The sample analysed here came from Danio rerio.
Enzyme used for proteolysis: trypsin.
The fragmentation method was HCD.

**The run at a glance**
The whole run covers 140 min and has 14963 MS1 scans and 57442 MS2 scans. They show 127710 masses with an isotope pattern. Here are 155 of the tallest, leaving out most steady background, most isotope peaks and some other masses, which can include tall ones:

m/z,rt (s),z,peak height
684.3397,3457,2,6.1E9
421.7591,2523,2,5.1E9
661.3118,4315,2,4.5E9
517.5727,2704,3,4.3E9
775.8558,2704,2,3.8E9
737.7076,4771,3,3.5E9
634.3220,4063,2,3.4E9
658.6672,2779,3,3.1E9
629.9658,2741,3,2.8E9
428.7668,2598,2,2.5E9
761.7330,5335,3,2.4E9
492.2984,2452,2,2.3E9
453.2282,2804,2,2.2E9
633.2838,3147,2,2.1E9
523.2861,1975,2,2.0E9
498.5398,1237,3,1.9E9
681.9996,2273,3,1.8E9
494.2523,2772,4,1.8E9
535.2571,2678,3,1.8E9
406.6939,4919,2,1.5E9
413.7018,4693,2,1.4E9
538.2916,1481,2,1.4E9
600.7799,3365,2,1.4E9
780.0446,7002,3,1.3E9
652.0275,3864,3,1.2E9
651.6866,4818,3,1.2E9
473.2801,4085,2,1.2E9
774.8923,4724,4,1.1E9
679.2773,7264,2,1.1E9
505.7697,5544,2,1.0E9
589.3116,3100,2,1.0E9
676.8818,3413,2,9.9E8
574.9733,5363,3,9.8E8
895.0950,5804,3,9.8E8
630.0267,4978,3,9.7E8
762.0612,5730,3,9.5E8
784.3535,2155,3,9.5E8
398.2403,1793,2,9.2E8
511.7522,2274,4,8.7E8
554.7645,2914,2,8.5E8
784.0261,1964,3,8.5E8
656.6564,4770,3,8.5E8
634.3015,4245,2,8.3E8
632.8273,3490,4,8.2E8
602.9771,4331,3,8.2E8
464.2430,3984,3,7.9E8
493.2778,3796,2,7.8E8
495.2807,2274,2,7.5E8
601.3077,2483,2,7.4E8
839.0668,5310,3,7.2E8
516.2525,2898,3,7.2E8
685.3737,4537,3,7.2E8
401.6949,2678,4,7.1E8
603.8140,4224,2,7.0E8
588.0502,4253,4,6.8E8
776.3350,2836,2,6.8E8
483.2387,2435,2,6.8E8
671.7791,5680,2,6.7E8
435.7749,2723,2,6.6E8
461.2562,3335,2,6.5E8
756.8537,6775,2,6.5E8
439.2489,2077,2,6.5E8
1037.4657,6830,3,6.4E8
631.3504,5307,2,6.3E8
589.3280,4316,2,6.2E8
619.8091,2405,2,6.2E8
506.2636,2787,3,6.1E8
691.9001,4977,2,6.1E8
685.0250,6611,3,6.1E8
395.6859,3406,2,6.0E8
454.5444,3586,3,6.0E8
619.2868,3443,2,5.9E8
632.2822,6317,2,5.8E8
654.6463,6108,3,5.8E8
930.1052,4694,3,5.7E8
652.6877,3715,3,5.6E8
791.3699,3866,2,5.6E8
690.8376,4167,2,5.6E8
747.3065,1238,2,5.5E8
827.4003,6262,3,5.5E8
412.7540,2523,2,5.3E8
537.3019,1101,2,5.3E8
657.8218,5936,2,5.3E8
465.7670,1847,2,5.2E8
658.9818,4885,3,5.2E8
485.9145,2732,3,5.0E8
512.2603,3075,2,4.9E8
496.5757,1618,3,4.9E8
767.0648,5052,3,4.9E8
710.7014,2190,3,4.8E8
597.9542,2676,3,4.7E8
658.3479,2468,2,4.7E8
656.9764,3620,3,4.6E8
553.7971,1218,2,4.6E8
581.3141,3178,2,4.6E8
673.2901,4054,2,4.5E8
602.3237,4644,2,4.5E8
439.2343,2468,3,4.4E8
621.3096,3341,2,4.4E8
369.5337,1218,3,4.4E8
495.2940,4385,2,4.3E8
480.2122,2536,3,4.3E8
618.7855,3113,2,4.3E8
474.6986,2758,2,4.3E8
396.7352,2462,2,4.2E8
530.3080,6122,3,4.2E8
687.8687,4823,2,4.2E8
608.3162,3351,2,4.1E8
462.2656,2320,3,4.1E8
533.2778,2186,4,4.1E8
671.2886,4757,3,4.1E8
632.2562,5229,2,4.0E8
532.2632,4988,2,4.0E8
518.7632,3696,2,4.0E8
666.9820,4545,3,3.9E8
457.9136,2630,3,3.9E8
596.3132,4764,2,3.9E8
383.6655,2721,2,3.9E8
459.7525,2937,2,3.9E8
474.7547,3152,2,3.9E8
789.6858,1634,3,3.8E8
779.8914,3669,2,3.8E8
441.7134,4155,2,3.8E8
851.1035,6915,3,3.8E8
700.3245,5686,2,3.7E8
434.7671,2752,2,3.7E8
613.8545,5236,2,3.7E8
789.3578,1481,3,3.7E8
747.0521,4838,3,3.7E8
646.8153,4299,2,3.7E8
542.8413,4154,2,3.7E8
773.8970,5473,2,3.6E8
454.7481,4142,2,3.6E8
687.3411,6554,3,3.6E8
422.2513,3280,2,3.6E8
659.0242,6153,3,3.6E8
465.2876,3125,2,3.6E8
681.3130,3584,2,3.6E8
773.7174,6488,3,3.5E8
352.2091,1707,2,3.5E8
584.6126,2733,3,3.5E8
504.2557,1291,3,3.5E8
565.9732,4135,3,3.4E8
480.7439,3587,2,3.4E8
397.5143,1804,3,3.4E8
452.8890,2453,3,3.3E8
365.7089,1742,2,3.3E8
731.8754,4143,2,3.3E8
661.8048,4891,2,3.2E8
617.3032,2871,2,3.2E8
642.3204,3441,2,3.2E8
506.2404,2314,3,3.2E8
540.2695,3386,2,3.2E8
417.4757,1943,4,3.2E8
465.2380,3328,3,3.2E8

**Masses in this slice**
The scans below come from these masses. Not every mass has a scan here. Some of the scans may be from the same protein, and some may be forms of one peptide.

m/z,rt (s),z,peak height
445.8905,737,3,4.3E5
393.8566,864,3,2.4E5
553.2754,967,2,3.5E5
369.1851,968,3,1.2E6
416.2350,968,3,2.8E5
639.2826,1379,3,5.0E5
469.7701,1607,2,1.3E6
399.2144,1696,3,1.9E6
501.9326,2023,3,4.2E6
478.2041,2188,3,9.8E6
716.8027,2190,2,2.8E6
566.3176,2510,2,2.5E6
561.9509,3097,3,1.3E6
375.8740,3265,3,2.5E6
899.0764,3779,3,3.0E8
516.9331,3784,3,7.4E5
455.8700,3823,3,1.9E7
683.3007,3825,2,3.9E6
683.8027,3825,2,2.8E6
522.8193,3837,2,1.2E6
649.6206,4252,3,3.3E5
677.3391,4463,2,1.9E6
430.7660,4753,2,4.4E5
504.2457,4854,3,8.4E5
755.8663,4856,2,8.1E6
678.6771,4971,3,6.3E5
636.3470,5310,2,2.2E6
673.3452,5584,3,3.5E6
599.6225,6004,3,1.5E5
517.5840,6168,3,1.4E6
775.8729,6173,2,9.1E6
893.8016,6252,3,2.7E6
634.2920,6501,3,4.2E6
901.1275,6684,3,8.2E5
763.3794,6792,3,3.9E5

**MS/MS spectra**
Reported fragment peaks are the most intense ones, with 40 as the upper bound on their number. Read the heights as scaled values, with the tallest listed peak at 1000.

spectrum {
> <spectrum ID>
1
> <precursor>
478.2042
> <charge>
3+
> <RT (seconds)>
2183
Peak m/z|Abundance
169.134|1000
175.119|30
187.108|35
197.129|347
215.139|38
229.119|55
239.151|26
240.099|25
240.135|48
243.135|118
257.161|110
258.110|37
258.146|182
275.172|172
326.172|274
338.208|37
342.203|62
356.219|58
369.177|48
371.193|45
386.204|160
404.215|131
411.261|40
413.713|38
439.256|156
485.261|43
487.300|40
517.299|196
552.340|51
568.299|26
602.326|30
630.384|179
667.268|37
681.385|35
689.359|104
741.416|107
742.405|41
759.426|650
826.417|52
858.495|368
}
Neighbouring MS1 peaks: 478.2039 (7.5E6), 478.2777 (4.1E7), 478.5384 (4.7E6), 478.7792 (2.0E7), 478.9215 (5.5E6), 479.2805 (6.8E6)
Assignment: VDC[+45.9877]DQHSDLAQR (prob. 0.90)
Protein: Endoplasmic reticulum protein 44 (erp44, Q6P3G9)
Assignments: 175.119 = y1, 187.108 = a2, 413.713 = y7 2+, 487.300 = y4, 602.326 = y5, 667.268 = y11 2+, 689.359 = y6, 826.417 = y7

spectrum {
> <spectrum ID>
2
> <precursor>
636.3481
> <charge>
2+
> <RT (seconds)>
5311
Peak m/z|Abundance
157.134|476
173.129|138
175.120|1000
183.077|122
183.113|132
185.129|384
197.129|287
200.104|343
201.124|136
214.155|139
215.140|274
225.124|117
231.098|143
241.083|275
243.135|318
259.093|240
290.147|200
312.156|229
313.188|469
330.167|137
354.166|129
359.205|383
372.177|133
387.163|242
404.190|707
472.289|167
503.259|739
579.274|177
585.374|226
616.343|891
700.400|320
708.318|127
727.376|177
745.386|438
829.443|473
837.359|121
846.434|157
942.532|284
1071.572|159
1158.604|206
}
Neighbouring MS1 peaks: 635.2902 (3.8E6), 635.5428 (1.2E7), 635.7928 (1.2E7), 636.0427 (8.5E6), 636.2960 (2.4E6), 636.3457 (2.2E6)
Assignment: LSELEDLLPSR (prob. 0.99)
Protein: DnaJ homolog subfamily A member 2 (dnaja2b, Q7ZVS0)
Assignments: 173.129 = a2, 175.120 = y1, 183.113 = b2-H2O, 201.124 = b2, 312.156 = b3-H2O, 330.167 = b3, 354.166 = internal ELE-H2O, 359.205 = y3, 372.177 = internal ELE, 472.289 = y4, 585.374 = y5, 700.400 = y6, 829.443 = y7, 942.532 = y8, 1071.572 = y9, 1158.604 = y10

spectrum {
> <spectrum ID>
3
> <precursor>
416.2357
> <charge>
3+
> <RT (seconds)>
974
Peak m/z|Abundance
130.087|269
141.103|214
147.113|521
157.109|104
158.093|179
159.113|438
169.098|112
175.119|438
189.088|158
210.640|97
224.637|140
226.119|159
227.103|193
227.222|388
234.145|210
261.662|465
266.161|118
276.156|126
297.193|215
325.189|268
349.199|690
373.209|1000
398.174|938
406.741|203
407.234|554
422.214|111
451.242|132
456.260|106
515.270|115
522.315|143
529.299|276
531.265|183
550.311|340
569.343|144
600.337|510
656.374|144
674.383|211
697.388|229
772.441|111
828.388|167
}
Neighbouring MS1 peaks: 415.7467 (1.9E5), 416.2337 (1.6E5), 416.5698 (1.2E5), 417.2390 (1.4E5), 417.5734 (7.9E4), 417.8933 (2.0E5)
Assignment: KHGAGVPAGVPEK (prob. 0.99)
Protein: Calpastatin (cast, A0A8M3ALB2)
Assignments: 130.087 = y1-NH3, 147.113 = y1, 226.119 = internal PAG, 266.161 = b2, 276.156 = y2, 325.189 = internal AGVP, 349.199 = y7 2+, 373.209 = y3, 451.242 = b5, 522.315 = a6, 529.299 = y5, 550.311 = b6, 600.337 = y6, 697.388 = y7

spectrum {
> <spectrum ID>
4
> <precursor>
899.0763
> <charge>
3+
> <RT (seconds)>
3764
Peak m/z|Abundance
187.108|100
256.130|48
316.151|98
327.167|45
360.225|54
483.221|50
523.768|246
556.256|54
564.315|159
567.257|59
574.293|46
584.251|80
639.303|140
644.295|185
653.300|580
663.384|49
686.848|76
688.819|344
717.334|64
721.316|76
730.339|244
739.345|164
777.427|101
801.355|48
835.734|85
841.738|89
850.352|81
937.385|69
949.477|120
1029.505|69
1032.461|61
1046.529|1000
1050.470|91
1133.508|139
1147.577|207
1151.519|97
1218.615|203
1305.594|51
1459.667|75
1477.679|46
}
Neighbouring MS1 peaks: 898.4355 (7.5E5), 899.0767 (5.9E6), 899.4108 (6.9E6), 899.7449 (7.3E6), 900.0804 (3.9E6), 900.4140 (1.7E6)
Assignment: no reliable match

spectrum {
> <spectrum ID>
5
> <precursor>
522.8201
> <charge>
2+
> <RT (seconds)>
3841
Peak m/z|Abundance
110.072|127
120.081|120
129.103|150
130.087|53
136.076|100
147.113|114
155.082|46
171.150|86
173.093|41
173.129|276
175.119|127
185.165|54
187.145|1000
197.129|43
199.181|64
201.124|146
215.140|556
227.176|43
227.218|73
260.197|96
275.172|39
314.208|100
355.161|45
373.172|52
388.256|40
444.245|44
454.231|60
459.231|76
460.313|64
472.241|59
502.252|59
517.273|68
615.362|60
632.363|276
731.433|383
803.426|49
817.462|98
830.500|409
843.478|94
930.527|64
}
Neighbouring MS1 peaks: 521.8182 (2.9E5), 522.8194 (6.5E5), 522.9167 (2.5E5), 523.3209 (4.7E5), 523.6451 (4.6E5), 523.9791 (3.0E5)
Assignment: TLVVGDSIIK (prob. 0.99)
Protein: Uncharacterized protein (LOC141380020, A0AC58ID55)
Assignments: 129.103 = y1-H2O, 130.087 = y1-NH3, 147.113 = y1, 173.129 = internal SI-CO, 187.145 = a2, 197.129 = b2-H2O, 199.181 = internal II-CO, 201.124 = internal SI, 215.140 = b2, 227.176 = internal II, 260.197 = y2, 314.208 = b3, 373.172 = internal GDSI, 460.313 = y4, 632.363 = y6, 731.433 = y7, 830.500 = y8

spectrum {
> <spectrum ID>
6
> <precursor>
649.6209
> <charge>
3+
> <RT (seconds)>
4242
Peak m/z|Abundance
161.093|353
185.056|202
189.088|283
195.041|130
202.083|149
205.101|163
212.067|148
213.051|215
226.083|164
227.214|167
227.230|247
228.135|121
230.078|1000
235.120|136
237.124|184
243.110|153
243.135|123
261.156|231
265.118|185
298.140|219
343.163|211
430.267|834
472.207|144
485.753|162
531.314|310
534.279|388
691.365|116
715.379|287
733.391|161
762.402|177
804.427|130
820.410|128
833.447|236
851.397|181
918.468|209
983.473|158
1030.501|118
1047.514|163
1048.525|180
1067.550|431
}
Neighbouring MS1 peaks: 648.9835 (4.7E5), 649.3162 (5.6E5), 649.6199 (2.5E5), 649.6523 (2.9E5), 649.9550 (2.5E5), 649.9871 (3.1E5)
Assignment: STMTYC[+45.9877]FPHATVSDVNK (prob. 0.90)
Protein: Uncharacterized protein (LOC141380020, A0AC58ID55)
Assignments: 161.093 = a2, 189.088 = b2, 261.156 = y2, 485.753 = y9 2+, 534.279 = y10 2+, 762.402 = y7, 833.447 = y8, 1067.550 = y10

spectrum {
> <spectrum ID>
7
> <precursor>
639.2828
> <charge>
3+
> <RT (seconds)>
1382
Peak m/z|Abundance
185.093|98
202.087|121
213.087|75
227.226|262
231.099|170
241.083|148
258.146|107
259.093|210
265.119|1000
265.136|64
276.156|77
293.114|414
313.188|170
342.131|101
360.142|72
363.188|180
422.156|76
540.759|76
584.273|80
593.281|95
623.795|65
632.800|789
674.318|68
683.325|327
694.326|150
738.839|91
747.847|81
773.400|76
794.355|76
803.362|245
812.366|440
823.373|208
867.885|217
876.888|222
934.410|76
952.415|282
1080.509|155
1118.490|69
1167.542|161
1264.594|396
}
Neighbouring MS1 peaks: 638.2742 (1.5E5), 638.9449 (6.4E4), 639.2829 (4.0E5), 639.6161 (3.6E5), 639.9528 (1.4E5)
Assignment: YEEETPSKEETTESEK (prob. 0.99)
Protein: Histocompatibility (minor) 13 (hm13, Q6IQA7)
Assignments: 185.093 = internal PS, 213.087 = internal ET-H2O, 231.099 = internal ET, 241.083 = internal EE-H2O, 258.146 = y2-H2O, 259.093 = internal EE, 265.119 = a2, 276.156 = y2, 293.114 = b2, 313.188 = internal PSK, 342.131 = internal EET-H2O, 360.142 = internal EET, 363.188 = y3, 422.156 = b3, 540.759 = y9 2+, 584.273 = y10 2+, 593.281 = y5, 623.795 = y11-H2O 2+, 632.800 = y11 2+, 674.318 = y12-H2O 2+, 683.325 = y12 2+, 694.326 = y6, 738.839 = y13-H2O 2+, 747.847 = y13 2+, 803.362 = y14-H2O 2+, 812.366 = y14 2+, 823.373 = y7, 867.885 = y15-H2O 2+, 876.888 = y15 2+, 934.410 = y8-H2O, 952.415 = y8, 1080.509 = y9, 1167.542 = y10, 1264.594 = y11

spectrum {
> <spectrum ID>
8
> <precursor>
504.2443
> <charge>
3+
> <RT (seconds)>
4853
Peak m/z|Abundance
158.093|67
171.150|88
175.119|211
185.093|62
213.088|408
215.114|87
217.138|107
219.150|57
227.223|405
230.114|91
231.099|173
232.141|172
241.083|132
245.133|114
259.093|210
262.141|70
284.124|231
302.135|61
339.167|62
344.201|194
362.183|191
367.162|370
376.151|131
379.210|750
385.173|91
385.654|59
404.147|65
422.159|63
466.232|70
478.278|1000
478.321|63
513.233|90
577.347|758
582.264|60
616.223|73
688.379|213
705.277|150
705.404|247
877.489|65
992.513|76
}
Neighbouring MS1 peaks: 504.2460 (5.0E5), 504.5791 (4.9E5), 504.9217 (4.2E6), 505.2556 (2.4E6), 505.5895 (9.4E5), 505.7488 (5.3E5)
Assignment: EEYPDATQVVFGR (prob. 0.99)
Protein: Endoplasmic reticulum protein 44 (erp44, Q6P3G9)
Assignments: 158.093 = y1-NH3, 175.119 = y1, 185.093 = internal PD-CO, 213.088 = internal PD, 215.114 = y2-NH3, 230.114 = internal TQ, 231.099 = a2, 232.141 = y2, 241.083 = b2-H2O, 259.093 = b2, 284.124 = internal PDA, 362.183 = y3-NH3, 376.151 = internal YPD, 379.210 = y3, 385.173 = internal PDAT, 404.147 = b3-H2O, 422.159 = b3, 478.278 = y4, 513.233 = internal PDATQ, 577.347 = y5, 616.223 = b5-H2O, 688.379 = y6-NH3, 705.277 = b6, 705.404 = y6, 877.489 = y8, 992.513 = y9

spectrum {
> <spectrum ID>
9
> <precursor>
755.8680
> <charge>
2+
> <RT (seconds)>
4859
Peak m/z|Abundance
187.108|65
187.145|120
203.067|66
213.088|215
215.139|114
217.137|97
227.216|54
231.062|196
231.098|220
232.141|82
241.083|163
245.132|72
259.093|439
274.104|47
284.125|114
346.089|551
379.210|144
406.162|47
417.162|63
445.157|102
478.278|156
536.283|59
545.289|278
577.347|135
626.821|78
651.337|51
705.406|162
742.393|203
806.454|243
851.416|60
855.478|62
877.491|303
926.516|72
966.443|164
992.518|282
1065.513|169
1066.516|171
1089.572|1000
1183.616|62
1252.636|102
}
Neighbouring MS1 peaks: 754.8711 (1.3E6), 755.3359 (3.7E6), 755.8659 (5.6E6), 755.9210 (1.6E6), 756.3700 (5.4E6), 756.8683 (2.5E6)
Same neutral mass as scan 8, in a different charge state and at about the same time. Shared peaks include scan 8's b2, y2, y3, y4, y5, y6, y8 and y9.
Assignment: EEYPDATQVVFGR (prob. 0.90)
Protein: Endoplasmic reticulum protein 44 (erp44, Q6P3G9)
Assignments: 213.088 = internal PD, 231.098 = a2, 232.141 = y2, 241.083 = b2-H2O, 259.093 = b2, 284.125 = internal PDA, 379.210 = y3, 478.278 = y4, 536.283 = y10-H2O 2+, 545.289 = y10 2+, 577.347 = y5, 626.821 = y11 2+, 705.406 = y6, 806.454 = y7, 877.491 = y8, 992.518 = y9, 1089.572 = y10, 1252.636 = y11

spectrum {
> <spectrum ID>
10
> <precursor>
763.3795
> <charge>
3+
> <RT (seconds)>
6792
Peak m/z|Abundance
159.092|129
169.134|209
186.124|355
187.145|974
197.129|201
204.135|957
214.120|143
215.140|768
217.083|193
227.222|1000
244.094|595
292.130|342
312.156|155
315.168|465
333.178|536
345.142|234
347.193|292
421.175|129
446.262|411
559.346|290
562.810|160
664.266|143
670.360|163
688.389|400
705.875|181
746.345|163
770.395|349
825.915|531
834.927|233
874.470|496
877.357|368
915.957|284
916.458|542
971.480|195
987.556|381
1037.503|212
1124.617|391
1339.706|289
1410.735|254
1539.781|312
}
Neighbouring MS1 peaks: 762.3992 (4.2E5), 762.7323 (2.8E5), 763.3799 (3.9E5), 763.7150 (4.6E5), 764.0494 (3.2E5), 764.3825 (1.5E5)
Assignment: LTDQYQEASQHLWELLEGK (prob. 0.99)
Protein: Caprin-1b isoform X2 (caprin1b, A0A8M9P113)
Assignments: 159.092 = imm(W), 186.124 = y2-H2O, 187.145 = a2, 197.129 = b2-H2O, 204.135 = y2, 215.140 = b2, 217.083 = internal TD, 244.094 = internal DQ, 292.130 = internal QY, 312.156 = b3-H2O, 315.168 = y3-H2O, 333.178 = y3, 345.142 = internal TDQ, 421.175 = internal YQE, 446.262 = y4, 559.346 = y5, 562.810 = y9 2+, 670.360 = y11 2+, 688.389 = y6, 705.875 = y12 2+, 770.395 = y13 2+, 825.915 = y14-NH3 2+, 874.470 = y7, 915.957 = y15 2+, 916.458 = y15 2+ iso1, 971.480 = y16-NH3 2+, 987.556 = y8, 1037.503 = y17 2+, 1124.617 = y9, 1339.706 = y11, 1410.735 = y12, 1539.781 = y13

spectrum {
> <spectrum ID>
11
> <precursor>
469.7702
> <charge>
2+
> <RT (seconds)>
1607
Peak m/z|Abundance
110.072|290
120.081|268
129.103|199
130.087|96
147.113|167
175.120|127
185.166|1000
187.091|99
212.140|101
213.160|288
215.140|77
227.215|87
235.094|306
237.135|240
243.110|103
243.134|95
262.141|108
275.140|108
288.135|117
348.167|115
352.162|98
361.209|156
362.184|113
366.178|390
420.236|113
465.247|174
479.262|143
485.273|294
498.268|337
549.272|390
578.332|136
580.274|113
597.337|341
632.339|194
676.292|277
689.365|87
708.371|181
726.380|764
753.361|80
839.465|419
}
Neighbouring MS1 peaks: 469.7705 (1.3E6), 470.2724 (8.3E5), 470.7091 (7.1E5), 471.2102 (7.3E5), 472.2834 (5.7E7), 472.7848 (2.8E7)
Assignment: VLEVHVDK (prob. 0.99)
Protein: DnaJ homolog subfamily A member 2 (dnaja2b, Q7ZVS0)
Assignments: 110.072 = imm(H), 129.103 = y1-H2O, 130.087 = y1-NH3, 147.113 = y1, 185.166 = a2, 213.160 = b2, 215.140 = internal LE-CO, 237.135 = internal VH, 243.134 = internal LE, 262.141 = y2, 348.167 = internal EVH-H2O, 352.162 = internal HVD, 361.209 = y3, 366.178 = internal EVH, 420.236 = y7 2+, 465.247 = internal EVHV, 479.262 = internal LEVH, 498.268 = y4, 578.332 = b5, 597.337 = y5, 708.371 = y6-H2O, 726.380 = y6, 839.465 = y7

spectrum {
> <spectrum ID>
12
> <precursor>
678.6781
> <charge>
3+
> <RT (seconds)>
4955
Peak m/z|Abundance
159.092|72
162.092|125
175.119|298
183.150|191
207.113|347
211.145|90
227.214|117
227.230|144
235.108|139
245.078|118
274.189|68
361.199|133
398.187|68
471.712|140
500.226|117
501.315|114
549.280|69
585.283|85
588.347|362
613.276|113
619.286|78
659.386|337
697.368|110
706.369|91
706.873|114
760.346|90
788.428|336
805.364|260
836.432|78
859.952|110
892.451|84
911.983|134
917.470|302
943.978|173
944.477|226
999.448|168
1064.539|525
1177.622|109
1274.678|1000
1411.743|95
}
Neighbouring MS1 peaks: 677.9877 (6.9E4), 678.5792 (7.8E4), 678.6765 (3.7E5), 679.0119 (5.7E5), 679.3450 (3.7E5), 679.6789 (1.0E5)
Assignment: FSQM[+15.9949]LHPIFEEASNIVR (prob. 0.99)
Protein: Endoplasmic reticulum protein 44 (erp44, Q6P3G9)
Assignments: 175.119 = y1, 183.150 = internal PI-CO, 207.113 = a2, 211.145 = internal PI, 235.108 = b2, 274.189 = y2, 398.187 = internal M[+15.9949]LH, 501.315 = y4, 588.347 = y5, 659.386 = y6, 697.368 = y12-H2O 2+, 706.369 = y12 2+, 706.873 = y12 2+ iso1, 760.346 = b6, 788.428 = y7, 836.432 = y14 2+, 911.983 = y16-CH4SO 2+, 917.470 = y8, 943.978 = y16 2+, 944.477 = y16 2+ iso1, 1064.539 = y9, 1177.622 = y10, 1274.678 = y11, 1411.743 = y12

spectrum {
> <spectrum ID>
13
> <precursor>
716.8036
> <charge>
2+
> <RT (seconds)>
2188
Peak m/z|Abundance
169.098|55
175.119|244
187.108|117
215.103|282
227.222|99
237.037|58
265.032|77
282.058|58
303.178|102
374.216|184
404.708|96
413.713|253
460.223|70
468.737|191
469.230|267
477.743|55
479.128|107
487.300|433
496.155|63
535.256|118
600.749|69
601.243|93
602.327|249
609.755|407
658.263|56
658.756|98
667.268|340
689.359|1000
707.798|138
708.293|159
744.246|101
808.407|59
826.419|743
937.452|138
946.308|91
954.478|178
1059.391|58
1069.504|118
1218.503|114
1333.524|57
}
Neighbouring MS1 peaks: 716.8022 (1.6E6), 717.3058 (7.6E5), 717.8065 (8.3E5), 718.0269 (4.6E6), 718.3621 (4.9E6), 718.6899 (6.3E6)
Same neutral mass as scan 1, in a different charge state and at about the same time. Recurring here: that scan's y1, y4, y5, y6, y7, y7 2+ and y11 2+.
Assignment: VDC[+45.9877]DQHSDLAQR (prob. 0.90)
Protein: Endoplasmic reticulum protein 44 (erp44, Q6P3G9)
Assignments: 175.119 = y1, 187.108 = a2, 215.103 = b2, 237.037 = internal DC[+45.9877]-CO, 265.032 = internal DC[+45.9877], 303.178 = y2, 374.216 = y3, 404.708 = y7-H2O 2+, 413.713 = y7 2+, 468.737 = y8-H2O 2+, 469.230 = y8-NH3 2+, 477.743 = y8 2+, 479.128 = b4, 487.300 = y4, 535.256 = y9 2+, 600.749 = y10-H2O 2+, 601.243 = y10-NH3 2+, 602.327 = y5, 609.755 = y10 2+, 658.263 = y11-H2O 2+, 658.756 = y11-NH3 2+, 667.268 = y11 2+, 689.359 = y6, 707.798 = p-H2O 2+, 708.293 = p-NH3 2+, 744.246 = b6, 808.407 = y7-H2O, 826.419 = y7, 937.452 = y8-NH3, 946.308 = b8, 954.478 = y8, 1059.391 = b9, 1069.504 = y9, 1218.503 = y10, 1333.524 = y11

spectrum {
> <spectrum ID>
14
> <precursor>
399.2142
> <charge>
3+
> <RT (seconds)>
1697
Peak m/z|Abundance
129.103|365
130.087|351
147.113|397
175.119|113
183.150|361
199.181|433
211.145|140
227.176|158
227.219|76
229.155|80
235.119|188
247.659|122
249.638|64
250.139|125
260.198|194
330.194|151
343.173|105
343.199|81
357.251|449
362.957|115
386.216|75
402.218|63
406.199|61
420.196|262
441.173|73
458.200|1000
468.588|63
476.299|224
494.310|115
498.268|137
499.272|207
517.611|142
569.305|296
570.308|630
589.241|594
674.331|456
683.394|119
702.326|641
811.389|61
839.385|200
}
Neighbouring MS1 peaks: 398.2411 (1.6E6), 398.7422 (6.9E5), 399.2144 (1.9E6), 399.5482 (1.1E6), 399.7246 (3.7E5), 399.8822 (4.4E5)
Assignment: RGEDMIHPLK (prob. 0.99)
Protein: DnaJ homolog subfamily A member 2 (dnaja2b, Q7ZVS0)
Assignments: 129.103 = y1-H2O, 130.087 = y1-NH3, 147.113 = y1, 183.150 = internal PL-CO, 211.145 = internal PL, 235.119 = internal HP, 247.659 = y4 2+, 260.198 = y2, 343.173 = b3, 357.251 = y3, 420.196 = b7 2+, 441.173 = b4-NH3, 458.200 = b4, 476.299 = y4-H2O, 494.310 = y4, 589.241 = b5, 674.331 = a6, 702.326 = b6, 811.389 = a7, 839.385 = b7

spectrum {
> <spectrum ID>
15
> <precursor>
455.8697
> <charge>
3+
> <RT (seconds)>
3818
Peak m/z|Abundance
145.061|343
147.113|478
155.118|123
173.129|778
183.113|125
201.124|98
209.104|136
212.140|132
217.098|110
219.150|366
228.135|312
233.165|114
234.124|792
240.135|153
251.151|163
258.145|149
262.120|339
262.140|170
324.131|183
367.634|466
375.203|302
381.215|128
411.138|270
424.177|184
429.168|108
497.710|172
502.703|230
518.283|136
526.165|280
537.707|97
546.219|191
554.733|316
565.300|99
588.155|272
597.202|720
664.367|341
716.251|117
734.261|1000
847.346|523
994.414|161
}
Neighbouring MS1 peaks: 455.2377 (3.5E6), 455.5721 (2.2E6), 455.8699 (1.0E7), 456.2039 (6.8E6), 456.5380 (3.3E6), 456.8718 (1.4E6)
Assignment: GSINFLHADC[+45.9877]DK (prob. 0.90)
Protein: Endoplasmic reticulum protein 44 (erp44, Q6P3G9)
Assignments: 145.061 = b2, 147.113 = y1, 173.129 = internal SI-CO, 183.113 = internal SI-H2O, 201.124 = internal SI, 209.104 = internal HA, 228.135 = internal IN, 234.124 = internal NF-CO, 240.135 = b3-H2O, 251.151 = internal LH, 258.145 = b3, 262.120 = internal NF, 262.140 = y2, 324.131 = internal HAD, 367.634 = y6 2+, 375.203 = internal INF, 411.138 = y3, 424.177 = y7 2+, 497.710 = y8 2+, 526.165 = y4, 546.219 = y9-NH3 2+, 554.733 = y9 2+, 597.202 = y5, 716.251 = y6-H2O, 734.261 = y6, 847.346 = y7, 994.414 = y8

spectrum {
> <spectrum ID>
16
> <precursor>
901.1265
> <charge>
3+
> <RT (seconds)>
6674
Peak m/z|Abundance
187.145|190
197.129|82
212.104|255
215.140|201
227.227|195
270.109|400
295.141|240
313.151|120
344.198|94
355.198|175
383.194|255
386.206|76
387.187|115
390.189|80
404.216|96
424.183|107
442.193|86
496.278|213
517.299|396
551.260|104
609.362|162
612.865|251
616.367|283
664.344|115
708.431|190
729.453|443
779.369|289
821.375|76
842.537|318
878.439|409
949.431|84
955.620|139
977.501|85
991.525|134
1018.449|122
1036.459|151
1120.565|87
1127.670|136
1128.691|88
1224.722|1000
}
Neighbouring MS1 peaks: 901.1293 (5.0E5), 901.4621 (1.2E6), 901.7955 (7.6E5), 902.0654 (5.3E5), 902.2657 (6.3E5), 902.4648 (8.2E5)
Assignment: ITFSGEADQSPNTEPGDIILVLQEK (prob. 0.99)
Protein: DnaJ homolog subfamily A member 2 (dnaja2b, Q7ZVS0)
Assignments: 187.145 = a2, 197.129 = b2-H2O, 212.104 = internal PN, 215.140 = b2, 270.109 = internal PGD, 295.141 = internal QSP-H2O, 313.151 = internal QSP, 344.198 = b3-H2O, 383.194 = internal PGDI, 386.206 = y3-H2O, 387.187 = y3-NH3, 404.216 = y3, 442.193 = internal PNTE, 496.278 = internal PGDII, 517.299 = y4, 609.362 = internal PGDIIL, 612.865 = y11 2+, 616.367 = y5, 729.453 = y6, 821.375 = b8, 842.537 = y7, 949.431 = b9, 955.620 = y8, 1018.449 = b10-H2O, 1036.459 = b10, 1127.670 = y10, 1224.722 = y11

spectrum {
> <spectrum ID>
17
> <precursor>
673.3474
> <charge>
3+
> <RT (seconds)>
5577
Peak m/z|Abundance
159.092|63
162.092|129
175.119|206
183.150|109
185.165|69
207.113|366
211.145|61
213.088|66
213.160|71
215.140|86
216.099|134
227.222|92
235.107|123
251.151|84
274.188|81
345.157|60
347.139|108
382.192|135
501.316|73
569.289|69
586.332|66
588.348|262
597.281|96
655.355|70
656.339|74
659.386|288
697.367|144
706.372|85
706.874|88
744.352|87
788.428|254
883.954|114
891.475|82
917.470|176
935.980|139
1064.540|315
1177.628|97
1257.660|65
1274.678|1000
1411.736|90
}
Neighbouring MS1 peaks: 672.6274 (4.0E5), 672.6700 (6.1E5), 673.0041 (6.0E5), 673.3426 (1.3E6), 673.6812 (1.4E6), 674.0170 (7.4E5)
Relative to scan 12, the neutral mass is about 15.99 Da lighter. The peaks in common include that scan's y6, y7, y8, y9, y10, y11, y12 and y12 2+. Moved by the same mass, divided by the ion's charge: that scan's b6 to 744.352, y16 2+ to 935.980.
Assignment: FSQMLHPIFEEASNIVR (prob. 0.99)
Protein: Endoplasmic reticulum protein 44 (erp44, Q6P3G9)
Assignments: 175.119 = y1, 183.150 = internal PI-CO, 185.165 = internal IV-CO, 207.113 = a2, 211.145 = internal PI, 213.160 = internal IV, 216.099 = internal SQ, 235.107 = b2, 251.151 = internal LH, 274.188 = y2, 345.157 = b3-H2O, 347.139 = internal SQM, 382.192 = internal MLH, 501.316 = y4, 588.348 = y5, 659.386 = y6, 697.367 = y12-H2O 2+, 706.372 = y12 2+, 706.874 = y12 2+ iso1, 744.352 = b6, 788.428 = y7, 883.954 = y15-NH3 2+, 917.470 = y8, 935.980 = y16 2+, 1064.540 = y9, 1177.628 = y10, 1257.660 = y11-NH3, 1274.678 = y11, 1411.736 = y12

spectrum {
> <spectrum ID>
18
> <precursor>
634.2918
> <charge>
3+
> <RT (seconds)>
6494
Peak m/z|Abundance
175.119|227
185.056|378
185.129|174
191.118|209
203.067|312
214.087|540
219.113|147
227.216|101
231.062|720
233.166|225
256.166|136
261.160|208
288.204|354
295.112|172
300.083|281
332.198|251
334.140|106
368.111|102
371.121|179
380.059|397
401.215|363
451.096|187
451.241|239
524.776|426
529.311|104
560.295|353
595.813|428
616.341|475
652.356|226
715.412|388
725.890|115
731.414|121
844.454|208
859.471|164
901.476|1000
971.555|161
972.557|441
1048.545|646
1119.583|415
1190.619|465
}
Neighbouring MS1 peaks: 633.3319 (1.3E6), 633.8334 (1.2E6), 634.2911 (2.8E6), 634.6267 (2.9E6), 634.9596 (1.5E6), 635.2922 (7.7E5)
Assignment: DDC[+45.9877]AFLAAFGEVSKPER (prob. 0.90)
Protein: Endoplasmic reticulum protein 44 (erp44, Q6P3G9)
Assignments: 175.119 = y1, 185.129 = internal LA, 191.118 = internal AF-CO, 203.067 = a2, 219.113 = internal AF, 231.062 = b2, 233.166 = internal FL-CO, 256.166 = internal LAA, 261.160 = internal FL, 332.198 = internal AFL, 334.140 = internal FGE, 368.111 = internal C[+45.9877]AF, 380.059 = b3, 401.215 = y3, 451.096 = b4, 451.241 = y8 2+, 524.776 = y9 2+, 529.311 = y4, 560.295 = y10 2+, 595.813 = y11 2+, 616.341 = y5, 652.356 = y12 2+, 715.412 = y6, 725.890 = y13 2+, 844.454 = y7, 901.476 = y8, 1048.545 = y9, 1119.583 = y10, 1190.619 = y11

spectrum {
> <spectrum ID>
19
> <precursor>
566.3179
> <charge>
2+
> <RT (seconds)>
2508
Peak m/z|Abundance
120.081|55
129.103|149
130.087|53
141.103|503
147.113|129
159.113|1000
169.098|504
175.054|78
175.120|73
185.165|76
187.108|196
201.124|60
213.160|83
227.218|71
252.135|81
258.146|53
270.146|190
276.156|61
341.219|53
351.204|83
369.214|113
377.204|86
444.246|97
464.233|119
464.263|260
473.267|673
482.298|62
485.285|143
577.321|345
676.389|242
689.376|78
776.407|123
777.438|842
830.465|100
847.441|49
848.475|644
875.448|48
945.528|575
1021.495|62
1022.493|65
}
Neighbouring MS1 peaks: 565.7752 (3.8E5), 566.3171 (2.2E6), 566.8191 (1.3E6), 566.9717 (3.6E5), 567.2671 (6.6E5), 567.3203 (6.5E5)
Assignment: SVPATVLSTEK (prob. 0.99)
Protein: Uncharacterized protein (LOC141380020, A0AC58ID55)
Assignments: 129.103 = y1-H2O, 130.087 = y1-NH3, 147.113 = y1, 159.113 = a2, 169.098 = b2-H2O, 185.165 = internal VL-CO, 187.108 = b2, 201.124 = internal TV, 213.160 = internal VL, 252.135 = internal PAT-H2O, 258.146 = y2-H2O, 270.146 = internal PAT, 276.156 = y2, 369.214 = internal VPAT, 377.204 = y3, 464.233 = y4, 464.263 = y9-H2O 2+, 473.267 = y9 2+, 482.298 = internal PATVL, 577.321 = y5, 676.389 = y6, 777.438 = y7, 830.465 = y8-H2O, 848.475 = y8, 945.528 = y9

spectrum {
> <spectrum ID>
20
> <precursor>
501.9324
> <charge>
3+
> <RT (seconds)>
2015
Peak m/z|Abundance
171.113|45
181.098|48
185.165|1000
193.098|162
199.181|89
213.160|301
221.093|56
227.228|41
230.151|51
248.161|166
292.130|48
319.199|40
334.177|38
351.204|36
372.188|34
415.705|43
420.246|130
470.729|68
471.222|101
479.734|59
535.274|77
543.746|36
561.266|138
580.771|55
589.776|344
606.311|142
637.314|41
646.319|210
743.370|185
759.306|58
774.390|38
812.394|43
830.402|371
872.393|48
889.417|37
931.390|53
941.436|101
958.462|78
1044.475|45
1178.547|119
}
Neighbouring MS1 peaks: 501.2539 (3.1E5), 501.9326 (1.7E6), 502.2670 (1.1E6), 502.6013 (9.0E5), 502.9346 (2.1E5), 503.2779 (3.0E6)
Assignment: VIIGYQSHADTATK (prob. 0.99)
Protein: Eukaryotic translation initiation factor 4E-1A (eif4ea, Q9DFS6)
Assignments: 171.113 = internal IG, 185.165 = a2, 193.098 = internal GY-CO, 213.160 = b2, 221.093 = internal GY, 230.151 = y2-H2O, 248.161 = y2, 292.130 = internal YQ, 319.199 = y3, 334.177 = internal IGY, 372.188 = y7 2+, 415.705 = y8 2+, 420.246 = y4, 470.729 = y9-H2O 2+, 471.222 = y9-NH3 2+, 479.734 = y9 2+, 535.274 = y5, 561.266 = y10 2+, 580.771 = y11-H2O 2+, 589.776 = y11 2+, 606.311 = y6, 637.314 = y12-H2O 2+, 646.319 = y12 2+, 743.370 = y7, 812.394 = y8-H2O, 830.402 = y8, 941.436 = y9-NH3, 958.462 = y9, 1178.547 = y11

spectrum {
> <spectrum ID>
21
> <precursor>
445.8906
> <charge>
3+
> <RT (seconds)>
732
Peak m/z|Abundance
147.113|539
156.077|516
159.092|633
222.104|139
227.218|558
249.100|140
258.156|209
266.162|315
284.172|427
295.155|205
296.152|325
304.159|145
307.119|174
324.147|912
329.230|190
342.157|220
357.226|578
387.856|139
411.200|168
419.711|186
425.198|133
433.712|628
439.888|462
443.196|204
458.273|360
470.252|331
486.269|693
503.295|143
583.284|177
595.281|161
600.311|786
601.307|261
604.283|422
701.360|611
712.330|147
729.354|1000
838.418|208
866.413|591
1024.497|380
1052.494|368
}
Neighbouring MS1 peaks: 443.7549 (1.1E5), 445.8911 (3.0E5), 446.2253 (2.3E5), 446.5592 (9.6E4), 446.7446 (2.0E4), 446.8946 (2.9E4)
Assignment: RTVENEHWHK (prob. 0.99)
Protein: Uncharacterized protein (LOC141380020, A0AC58ID55)
Assignments: 147.113 = y1, 159.092 = imm(W), 258.156 = b2, 266.162 = y2-H2O, 284.172 = y2, 296.152 = internal HW-CO, 304.159 = y4 2+, 324.147 = internal HW, 329.230 = a3, 357.226 = b3, 425.198 = b7-NH3 2+, 433.712 = b7 2+, 439.888 = p-H2O 3+, 458.273 = a4, 470.252 = y3, 486.269 = b4, 583.284 = b5-NH3, 595.281 = b9 2+, 600.311 = b5, 701.360 = a6, 712.330 = b6-NH3, 729.354 = b6, 838.418 = a7, 866.413 = b7, 1024.497 = a8, 1052.494 = b8

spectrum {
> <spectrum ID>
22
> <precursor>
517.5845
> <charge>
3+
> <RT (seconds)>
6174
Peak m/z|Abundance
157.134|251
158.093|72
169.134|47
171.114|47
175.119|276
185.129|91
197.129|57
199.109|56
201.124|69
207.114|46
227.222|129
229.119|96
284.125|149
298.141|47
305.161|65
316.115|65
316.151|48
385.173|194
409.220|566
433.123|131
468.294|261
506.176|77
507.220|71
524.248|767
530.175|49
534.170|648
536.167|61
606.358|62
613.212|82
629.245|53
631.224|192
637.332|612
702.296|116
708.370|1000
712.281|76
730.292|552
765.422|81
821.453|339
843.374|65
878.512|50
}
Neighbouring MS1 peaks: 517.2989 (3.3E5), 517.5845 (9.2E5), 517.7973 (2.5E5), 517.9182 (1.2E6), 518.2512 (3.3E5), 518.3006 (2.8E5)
Assignment: TPADC[+45.9877]PVIAIDSFR (prob. 0.90)
Protein: Endoplasmic reticulum protein 44 (erp44, Q6P3G9)
Assignments: 157.134 = internal IA-CO, 158.093 = y1-NH3, 169.134 = internal PV-CO, 171.114 = a2, 175.119 = y1, 185.129 = internal IA, 197.129 = internal PV, 199.109 = b2, 201.124 = internal ID-CO, 229.119 = internal ID, 284.125 = internal PAD, 298.141 = internal IDS-H2O, 305.161 = y2-NH3, 316.151 = internal IDS, 385.173 = b4, 409.220 = y3, 433.123 = internal PADC[+45.9877], 506.176 = a5, 507.220 = y4-NH3, 524.248 = y4, 530.175 = internal PADC[+45.9877]P, 534.170 = b5, 613.212 = b6-H2O, 629.245 = internal PADC[+45.9877]PV, 631.224 = b6, 637.332 = y5, 702.296 = a7, 708.370 = y6, 712.281 = b7-H2O, 730.292 = b7, 821.453 = y7, 843.374 = b8

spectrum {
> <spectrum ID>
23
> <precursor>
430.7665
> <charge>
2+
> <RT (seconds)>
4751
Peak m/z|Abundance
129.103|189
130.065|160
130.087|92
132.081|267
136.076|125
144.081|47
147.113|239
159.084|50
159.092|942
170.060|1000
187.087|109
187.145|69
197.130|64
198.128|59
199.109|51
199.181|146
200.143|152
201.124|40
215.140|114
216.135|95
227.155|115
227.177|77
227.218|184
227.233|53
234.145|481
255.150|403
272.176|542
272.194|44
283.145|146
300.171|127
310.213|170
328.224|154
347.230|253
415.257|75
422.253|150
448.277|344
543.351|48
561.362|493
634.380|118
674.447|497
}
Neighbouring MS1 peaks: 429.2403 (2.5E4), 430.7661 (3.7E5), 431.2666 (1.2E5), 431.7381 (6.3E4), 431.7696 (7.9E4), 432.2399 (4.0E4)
Assignment: WLITLSK (prob. 0.99)
Protein: Eukaryotic translation initiation factor 4E-1A (eif4ea, Q9DFS6)
Assignments: 129.103 = y1-H2O, 130.087 = y1-NH3, 147.113 = y1, 159.092 = imm(W), 187.145 = internal IT-CO, 197.130 = internal IT-H2O, 199.181 = internal LI-CO, 201.124 = internal LS, 215.140 = internal IT, 216.135 = y2-H2O, 227.177 = internal LI, 234.145 = y2, 272.176 = a2, 300.171 = b2, 310.213 = internal LIT-H2O, 328.224 = internal LIT, 347.230 = y3, 415.257 = internal ITLS, 422.253 = p-NH3 2+, 448.277 = y4, 543.351 = y5-H2O, 561.362 = y5, 674.447 = y6

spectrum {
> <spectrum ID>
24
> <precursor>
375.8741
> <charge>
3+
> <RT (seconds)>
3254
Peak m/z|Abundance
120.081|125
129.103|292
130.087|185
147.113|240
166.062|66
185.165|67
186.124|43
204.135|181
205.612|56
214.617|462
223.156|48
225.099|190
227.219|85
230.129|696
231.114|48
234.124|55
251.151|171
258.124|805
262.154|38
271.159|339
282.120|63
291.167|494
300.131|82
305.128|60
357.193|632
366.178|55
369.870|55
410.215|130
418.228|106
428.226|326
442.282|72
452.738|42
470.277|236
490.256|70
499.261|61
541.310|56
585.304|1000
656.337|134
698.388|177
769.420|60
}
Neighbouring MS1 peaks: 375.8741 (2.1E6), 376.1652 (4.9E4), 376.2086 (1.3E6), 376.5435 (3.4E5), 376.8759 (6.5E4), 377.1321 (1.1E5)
Assignment: unknown

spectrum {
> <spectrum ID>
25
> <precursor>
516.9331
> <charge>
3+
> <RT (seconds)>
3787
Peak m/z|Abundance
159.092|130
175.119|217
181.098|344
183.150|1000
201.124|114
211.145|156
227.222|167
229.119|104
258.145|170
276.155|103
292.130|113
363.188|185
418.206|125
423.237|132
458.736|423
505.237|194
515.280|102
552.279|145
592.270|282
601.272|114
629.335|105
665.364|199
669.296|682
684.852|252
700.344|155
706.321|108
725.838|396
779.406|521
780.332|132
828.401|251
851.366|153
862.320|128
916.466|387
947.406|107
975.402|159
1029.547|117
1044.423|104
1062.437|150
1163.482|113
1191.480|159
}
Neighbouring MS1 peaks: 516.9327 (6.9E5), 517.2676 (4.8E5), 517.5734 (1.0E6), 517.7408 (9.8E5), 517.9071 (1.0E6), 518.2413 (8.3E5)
Assignment: YQEVIHNLEFTR (prob. 0.99)
Protein: Caprin-1b isoform X2 (caprin1b, A0A8M9P113)
Assignments: 175.119 = y1, 292.130 = b2, 423.237 = y3, 458.736 = y7 2+, 515.280 = y8 2+, 552.279 = y4, 629.335 = y10 2+, 665.364 = y5, 684.852 = y11-NH3 2+, 779.406 = y6, 916.466 = y7, 1029.547 = y8

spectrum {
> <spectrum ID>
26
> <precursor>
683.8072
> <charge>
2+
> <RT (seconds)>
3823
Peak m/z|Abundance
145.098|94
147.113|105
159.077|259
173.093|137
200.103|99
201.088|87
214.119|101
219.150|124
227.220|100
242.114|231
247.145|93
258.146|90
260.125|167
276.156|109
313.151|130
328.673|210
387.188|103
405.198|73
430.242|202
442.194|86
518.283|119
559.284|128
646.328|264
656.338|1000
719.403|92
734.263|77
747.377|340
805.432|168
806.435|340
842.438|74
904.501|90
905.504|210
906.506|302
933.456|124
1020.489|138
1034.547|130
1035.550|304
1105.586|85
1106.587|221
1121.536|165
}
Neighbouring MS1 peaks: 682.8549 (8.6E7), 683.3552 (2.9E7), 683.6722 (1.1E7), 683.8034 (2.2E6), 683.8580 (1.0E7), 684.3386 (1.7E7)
Assignment: unassigned

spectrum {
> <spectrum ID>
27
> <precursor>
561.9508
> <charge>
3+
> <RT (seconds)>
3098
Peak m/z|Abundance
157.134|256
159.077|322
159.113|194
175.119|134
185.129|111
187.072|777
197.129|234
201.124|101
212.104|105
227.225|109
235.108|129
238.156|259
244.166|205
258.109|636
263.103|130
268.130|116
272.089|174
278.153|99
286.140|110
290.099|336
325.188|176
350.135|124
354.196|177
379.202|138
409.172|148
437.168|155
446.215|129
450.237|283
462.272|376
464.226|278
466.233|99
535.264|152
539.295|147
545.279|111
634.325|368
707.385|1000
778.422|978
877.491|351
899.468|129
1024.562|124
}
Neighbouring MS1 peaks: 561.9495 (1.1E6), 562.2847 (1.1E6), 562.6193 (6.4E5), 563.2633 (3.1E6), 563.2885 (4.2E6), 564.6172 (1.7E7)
Assignment: ADALSSDFVAPAHSAPK (prob. 0.99)
Protein: Calpastatin (cast, A0A8M3ALB2)
Assignments: 157.134 = internal AL-CO, 159.077 = a2, 185.129 = internal AL, 187.072 = b2, 201.124 = internal LS, 235.108 = internal DF-CO, 244.166 = y2, 258.109 = b3, 263.103 = internal DF, 272.089 = internal SSD-H2O, 290.099 = internal SSD, 350.135 = internal SDF, 354.196 = y7 2+, 437.168 = internal SSDF, 464.226 = internal PAHSA, 539.295 = y5, 707.385 = y7, 778.422 = y8, 877.491 = y9, 1024.562 = y10

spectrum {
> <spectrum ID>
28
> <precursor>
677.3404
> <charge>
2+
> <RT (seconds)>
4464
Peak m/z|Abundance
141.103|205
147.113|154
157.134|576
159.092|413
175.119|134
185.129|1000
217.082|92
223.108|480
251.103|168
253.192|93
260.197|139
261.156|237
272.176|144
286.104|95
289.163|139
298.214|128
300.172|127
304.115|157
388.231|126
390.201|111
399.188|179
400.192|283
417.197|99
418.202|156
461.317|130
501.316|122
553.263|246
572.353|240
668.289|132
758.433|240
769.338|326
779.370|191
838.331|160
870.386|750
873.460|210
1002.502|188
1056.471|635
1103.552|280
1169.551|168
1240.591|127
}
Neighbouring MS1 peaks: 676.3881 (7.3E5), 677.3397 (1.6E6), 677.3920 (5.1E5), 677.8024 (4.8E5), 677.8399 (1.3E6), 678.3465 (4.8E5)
Assignment: IAIWTTDYENK (prob. 0.99)
Protein: Eukaryotic translation initiation factor 4E-1A (eif4ea, Q9DFS6)
Assignments: 147.113 = y1, 157.134 = a2, 159.092 = imm(W), 185.129 = b2, 217.082 = internal TD, 261.156 = y2, 272.176 = internal IW-CO, 298.214 = b3, 300.172 = internal IW, 390.201 = y3, 553.263 = y4, 668.289 = y5, 769.338 = y6, 870.386 = y7, 1056.471 = y8, 1169.551 = y9, 1240.591 = y10

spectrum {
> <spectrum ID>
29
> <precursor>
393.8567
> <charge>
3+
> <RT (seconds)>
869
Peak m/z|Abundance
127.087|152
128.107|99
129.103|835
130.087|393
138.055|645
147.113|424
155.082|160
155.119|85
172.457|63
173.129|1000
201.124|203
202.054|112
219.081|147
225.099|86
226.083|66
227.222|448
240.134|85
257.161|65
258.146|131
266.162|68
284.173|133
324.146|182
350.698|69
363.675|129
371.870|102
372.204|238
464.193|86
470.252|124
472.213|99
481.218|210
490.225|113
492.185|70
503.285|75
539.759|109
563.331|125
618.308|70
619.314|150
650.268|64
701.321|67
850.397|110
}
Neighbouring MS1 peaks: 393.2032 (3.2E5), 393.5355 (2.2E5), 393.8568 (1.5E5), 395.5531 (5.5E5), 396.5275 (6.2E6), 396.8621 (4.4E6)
Compared with scan 21, the neutral mass is about 156.10 Da lighter. The peaks in common include that scan's y1, y2 and y3. Shifted by that mass: that scan's b3 to 201.124 (b2 here).
Assignment: TVENEHWHK (prob. 0.95)
Protein: Uncharacterized protein (LOC141380020, A0AC58ID55)
Assignments: 129.103 = y1-H2O, 130.087 = y1-NH3, 147.113 = y1, 173.129 = a2, 201.124 = b2, 266.162 = y2-H2O, 284.173 = y2, 470.252 = y3, 481.218 = y7-H2O 2+, 490.225 = y7 2+, 539.759 = y8 2+, 850.397 = y6

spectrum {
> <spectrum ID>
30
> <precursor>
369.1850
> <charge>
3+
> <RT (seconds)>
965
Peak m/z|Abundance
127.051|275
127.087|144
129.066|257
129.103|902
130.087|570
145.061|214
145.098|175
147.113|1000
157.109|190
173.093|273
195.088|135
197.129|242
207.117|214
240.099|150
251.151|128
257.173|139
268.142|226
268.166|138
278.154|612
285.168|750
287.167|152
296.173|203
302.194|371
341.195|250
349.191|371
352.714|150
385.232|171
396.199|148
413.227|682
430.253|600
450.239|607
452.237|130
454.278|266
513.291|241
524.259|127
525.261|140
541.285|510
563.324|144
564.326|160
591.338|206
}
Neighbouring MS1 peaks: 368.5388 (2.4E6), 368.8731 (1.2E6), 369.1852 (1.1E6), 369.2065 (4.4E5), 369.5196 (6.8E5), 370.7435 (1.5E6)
Assignment: DGNDLHIGHK (prob. 0.99)
Protein: DnaJ homolog subfamily A member 2 (dnaja2b, Q7ZVS0)
Assignments: 129.103 = y1-H2O, 130.087 = y1-NH3, 145.061 = a2, 147.113 = y1, 296.173 = y5 2+, 341.195 = y3, 352.714 = y6 2+, 454.278 = y4, 591.338 = y5
Likely co-fragmented peptide: RQQQLTAMK (3+), giving 278.154 = y2, 285.168 = b2, 349.191 = y3, 413.227 = b3, 450.239 = y4, 541.285 = b4, 563.324 = y5

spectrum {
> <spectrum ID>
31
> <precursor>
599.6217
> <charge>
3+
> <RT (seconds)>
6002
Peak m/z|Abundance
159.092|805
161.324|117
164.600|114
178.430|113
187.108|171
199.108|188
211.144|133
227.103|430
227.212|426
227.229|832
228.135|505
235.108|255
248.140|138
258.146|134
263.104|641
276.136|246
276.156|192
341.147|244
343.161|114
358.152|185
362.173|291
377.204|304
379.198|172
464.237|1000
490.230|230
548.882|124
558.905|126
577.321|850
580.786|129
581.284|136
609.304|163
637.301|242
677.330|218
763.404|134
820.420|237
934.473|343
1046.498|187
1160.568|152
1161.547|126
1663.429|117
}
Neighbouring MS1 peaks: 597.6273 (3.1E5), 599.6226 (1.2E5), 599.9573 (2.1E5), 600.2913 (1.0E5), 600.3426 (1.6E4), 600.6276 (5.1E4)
Assignment: FDVQFPENGWISTEK (prob. 0.99)
Protein: DnaJ homolog subfamily A member 2 (dnaja2b, Q7ZVS0)
Assignments: 159.092 = imm(W), 199.108 = internal PE-CO, 227.103 = internal PE, 228.135 = internal VQ, 235.108 = a2, 248.140 = internal QF-CO, 258.146 = y2-H2O, 263.104 = b2, 276.136 = internal QF, 276.156 = y2, 341.147 = internal PEN, 343.161 = internal DVQ, 358.152 = internal NGW, 362.173 = b3, 377.204 = y3, 464.237 = y4, 490.230 = b4, 577.321 = y5, 580.786 = y10 2+, 581.284 = y10 2+ iso1, 609.304 = a5, 637.301 = b5, 763.404 = y6, 820.420 = y7, 934.473 = y8, 1160.568 = y10

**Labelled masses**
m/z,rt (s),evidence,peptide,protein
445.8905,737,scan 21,RTVENEHWHK,Uncharacterized protein (A0AC58ID55)
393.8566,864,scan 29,TVENEHWHK,Uncharacterized protein (A0AC58ID55)
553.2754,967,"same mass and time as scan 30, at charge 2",DGNDLHIGHK,dnaja2b
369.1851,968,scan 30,DGNDLHIGHK,dnaja2b
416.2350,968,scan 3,KHGAGVPAGVPEK,cast
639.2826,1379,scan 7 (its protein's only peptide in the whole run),YEEETPSKEETTESEK,hm13 (rests on one peptide)
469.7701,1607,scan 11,VLEVHVDK,dnaja2b
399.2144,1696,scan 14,RGEDMIHPLK,dnaja2b
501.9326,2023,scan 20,VIIGYQSHADTATK,eif4ea
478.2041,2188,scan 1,VDC[+45.9877]DQHSDLAQR,erp44
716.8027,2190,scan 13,VDC[+45.9877]DQHSDLAQR,erp44
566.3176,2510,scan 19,SVPATVLSTEK,Uncharacterized protein (A0AC58ID55)
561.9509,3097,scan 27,ADALSSDFVAPAHSAPK,cast
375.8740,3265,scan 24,unknown,-
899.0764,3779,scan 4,unknown,-
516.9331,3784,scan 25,YQEVIHNLEFTR,caprin1b
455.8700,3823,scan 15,GSINFLHADC[+45.9877]DK,erp44
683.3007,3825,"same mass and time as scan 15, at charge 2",GSINFLHADC[+45.9877]DK,erp44
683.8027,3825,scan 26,unknown,-
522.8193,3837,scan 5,TLVVGDSIIK,Uncharacterized protein (A0AC58ID55)
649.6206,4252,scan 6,STMTYC[+45.9877]FPHATVSDVNK,Uncharacterized protein (A0AC58ID55)
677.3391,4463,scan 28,IAIWTTDYENK,eif4ea
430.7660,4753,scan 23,WLITLSK,eif4ea
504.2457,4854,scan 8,EEYPDATQVVFGR,erp44
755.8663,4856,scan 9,EEYPDATQVVFGR,erp44
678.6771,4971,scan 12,FSQM[+15.9949]LHPIFEEASNIVR,erp44
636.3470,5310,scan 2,LSELEDLLPSR,dnaja2b
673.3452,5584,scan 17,FSQMLHPIFEEASNIVR,erp44
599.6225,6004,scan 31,FDVQFPENGWISTEK,dnaja2b
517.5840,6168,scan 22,TPADC[+45.9877]PVIAIDSFR,erp44
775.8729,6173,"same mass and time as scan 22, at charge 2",TPADC[+45.9877]PVIAIDSFR,erp44
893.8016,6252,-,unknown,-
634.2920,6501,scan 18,DDC[+45.9877]AFLAAFGEVSKPER,erp44
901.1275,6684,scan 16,ITFSGEADQSPNTEPGDIILVLQEK,dnaja2b
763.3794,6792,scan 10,LTDQYQEASQHLWELLEGK,caprin1b

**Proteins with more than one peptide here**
- Scans 1, 8, 9, 12, 13, 15, 17, 18 and 22: 6 peptides of Endoplasmic reticulum protein 44 (erp44, Q6P3G9). These scans cover residues 60-101, 187-203, 292-303 and 314-327 of its 408 residues.
- Scans 2, 11, 14, 16, 30 and 31: 6 peptides of DnaJ homolog subfamily A member 2 (dnaja2b, Q7ZVS0). These scans cover residues 114-123, 218-225, 233-257, 265-274 and 335-360 of its 413 residues.
- Scans 3 and 27: 2 peptides of Calpastatin (cast, A0A8M3ALB2). These scans cover residues 243-255 and 480-496 of its 845 residues.
- Scans 5, 6, 19, 21 and 29: 5 peptides of Uncharacterized protein (LOC141380020, A0AC58ID55). These scans cover residues 54-64, 67-76, 160-169 and 175-191 of its 494 residues.
- Scans 10 and 25: 2 peptides of Caprin-1b isoform X2 (caprin1b, A0A8M9P113). These scans cover residues 87-98 and 191-209 of its 694 residues.
- Scans 20, 23 and 28: 3 peptides of Eukaryotic translation initiation factor 4E-1A (eif4ea, Q9DFS6). These scans cover residues 111-117, 161-171 and 191-204 of its 215 residues.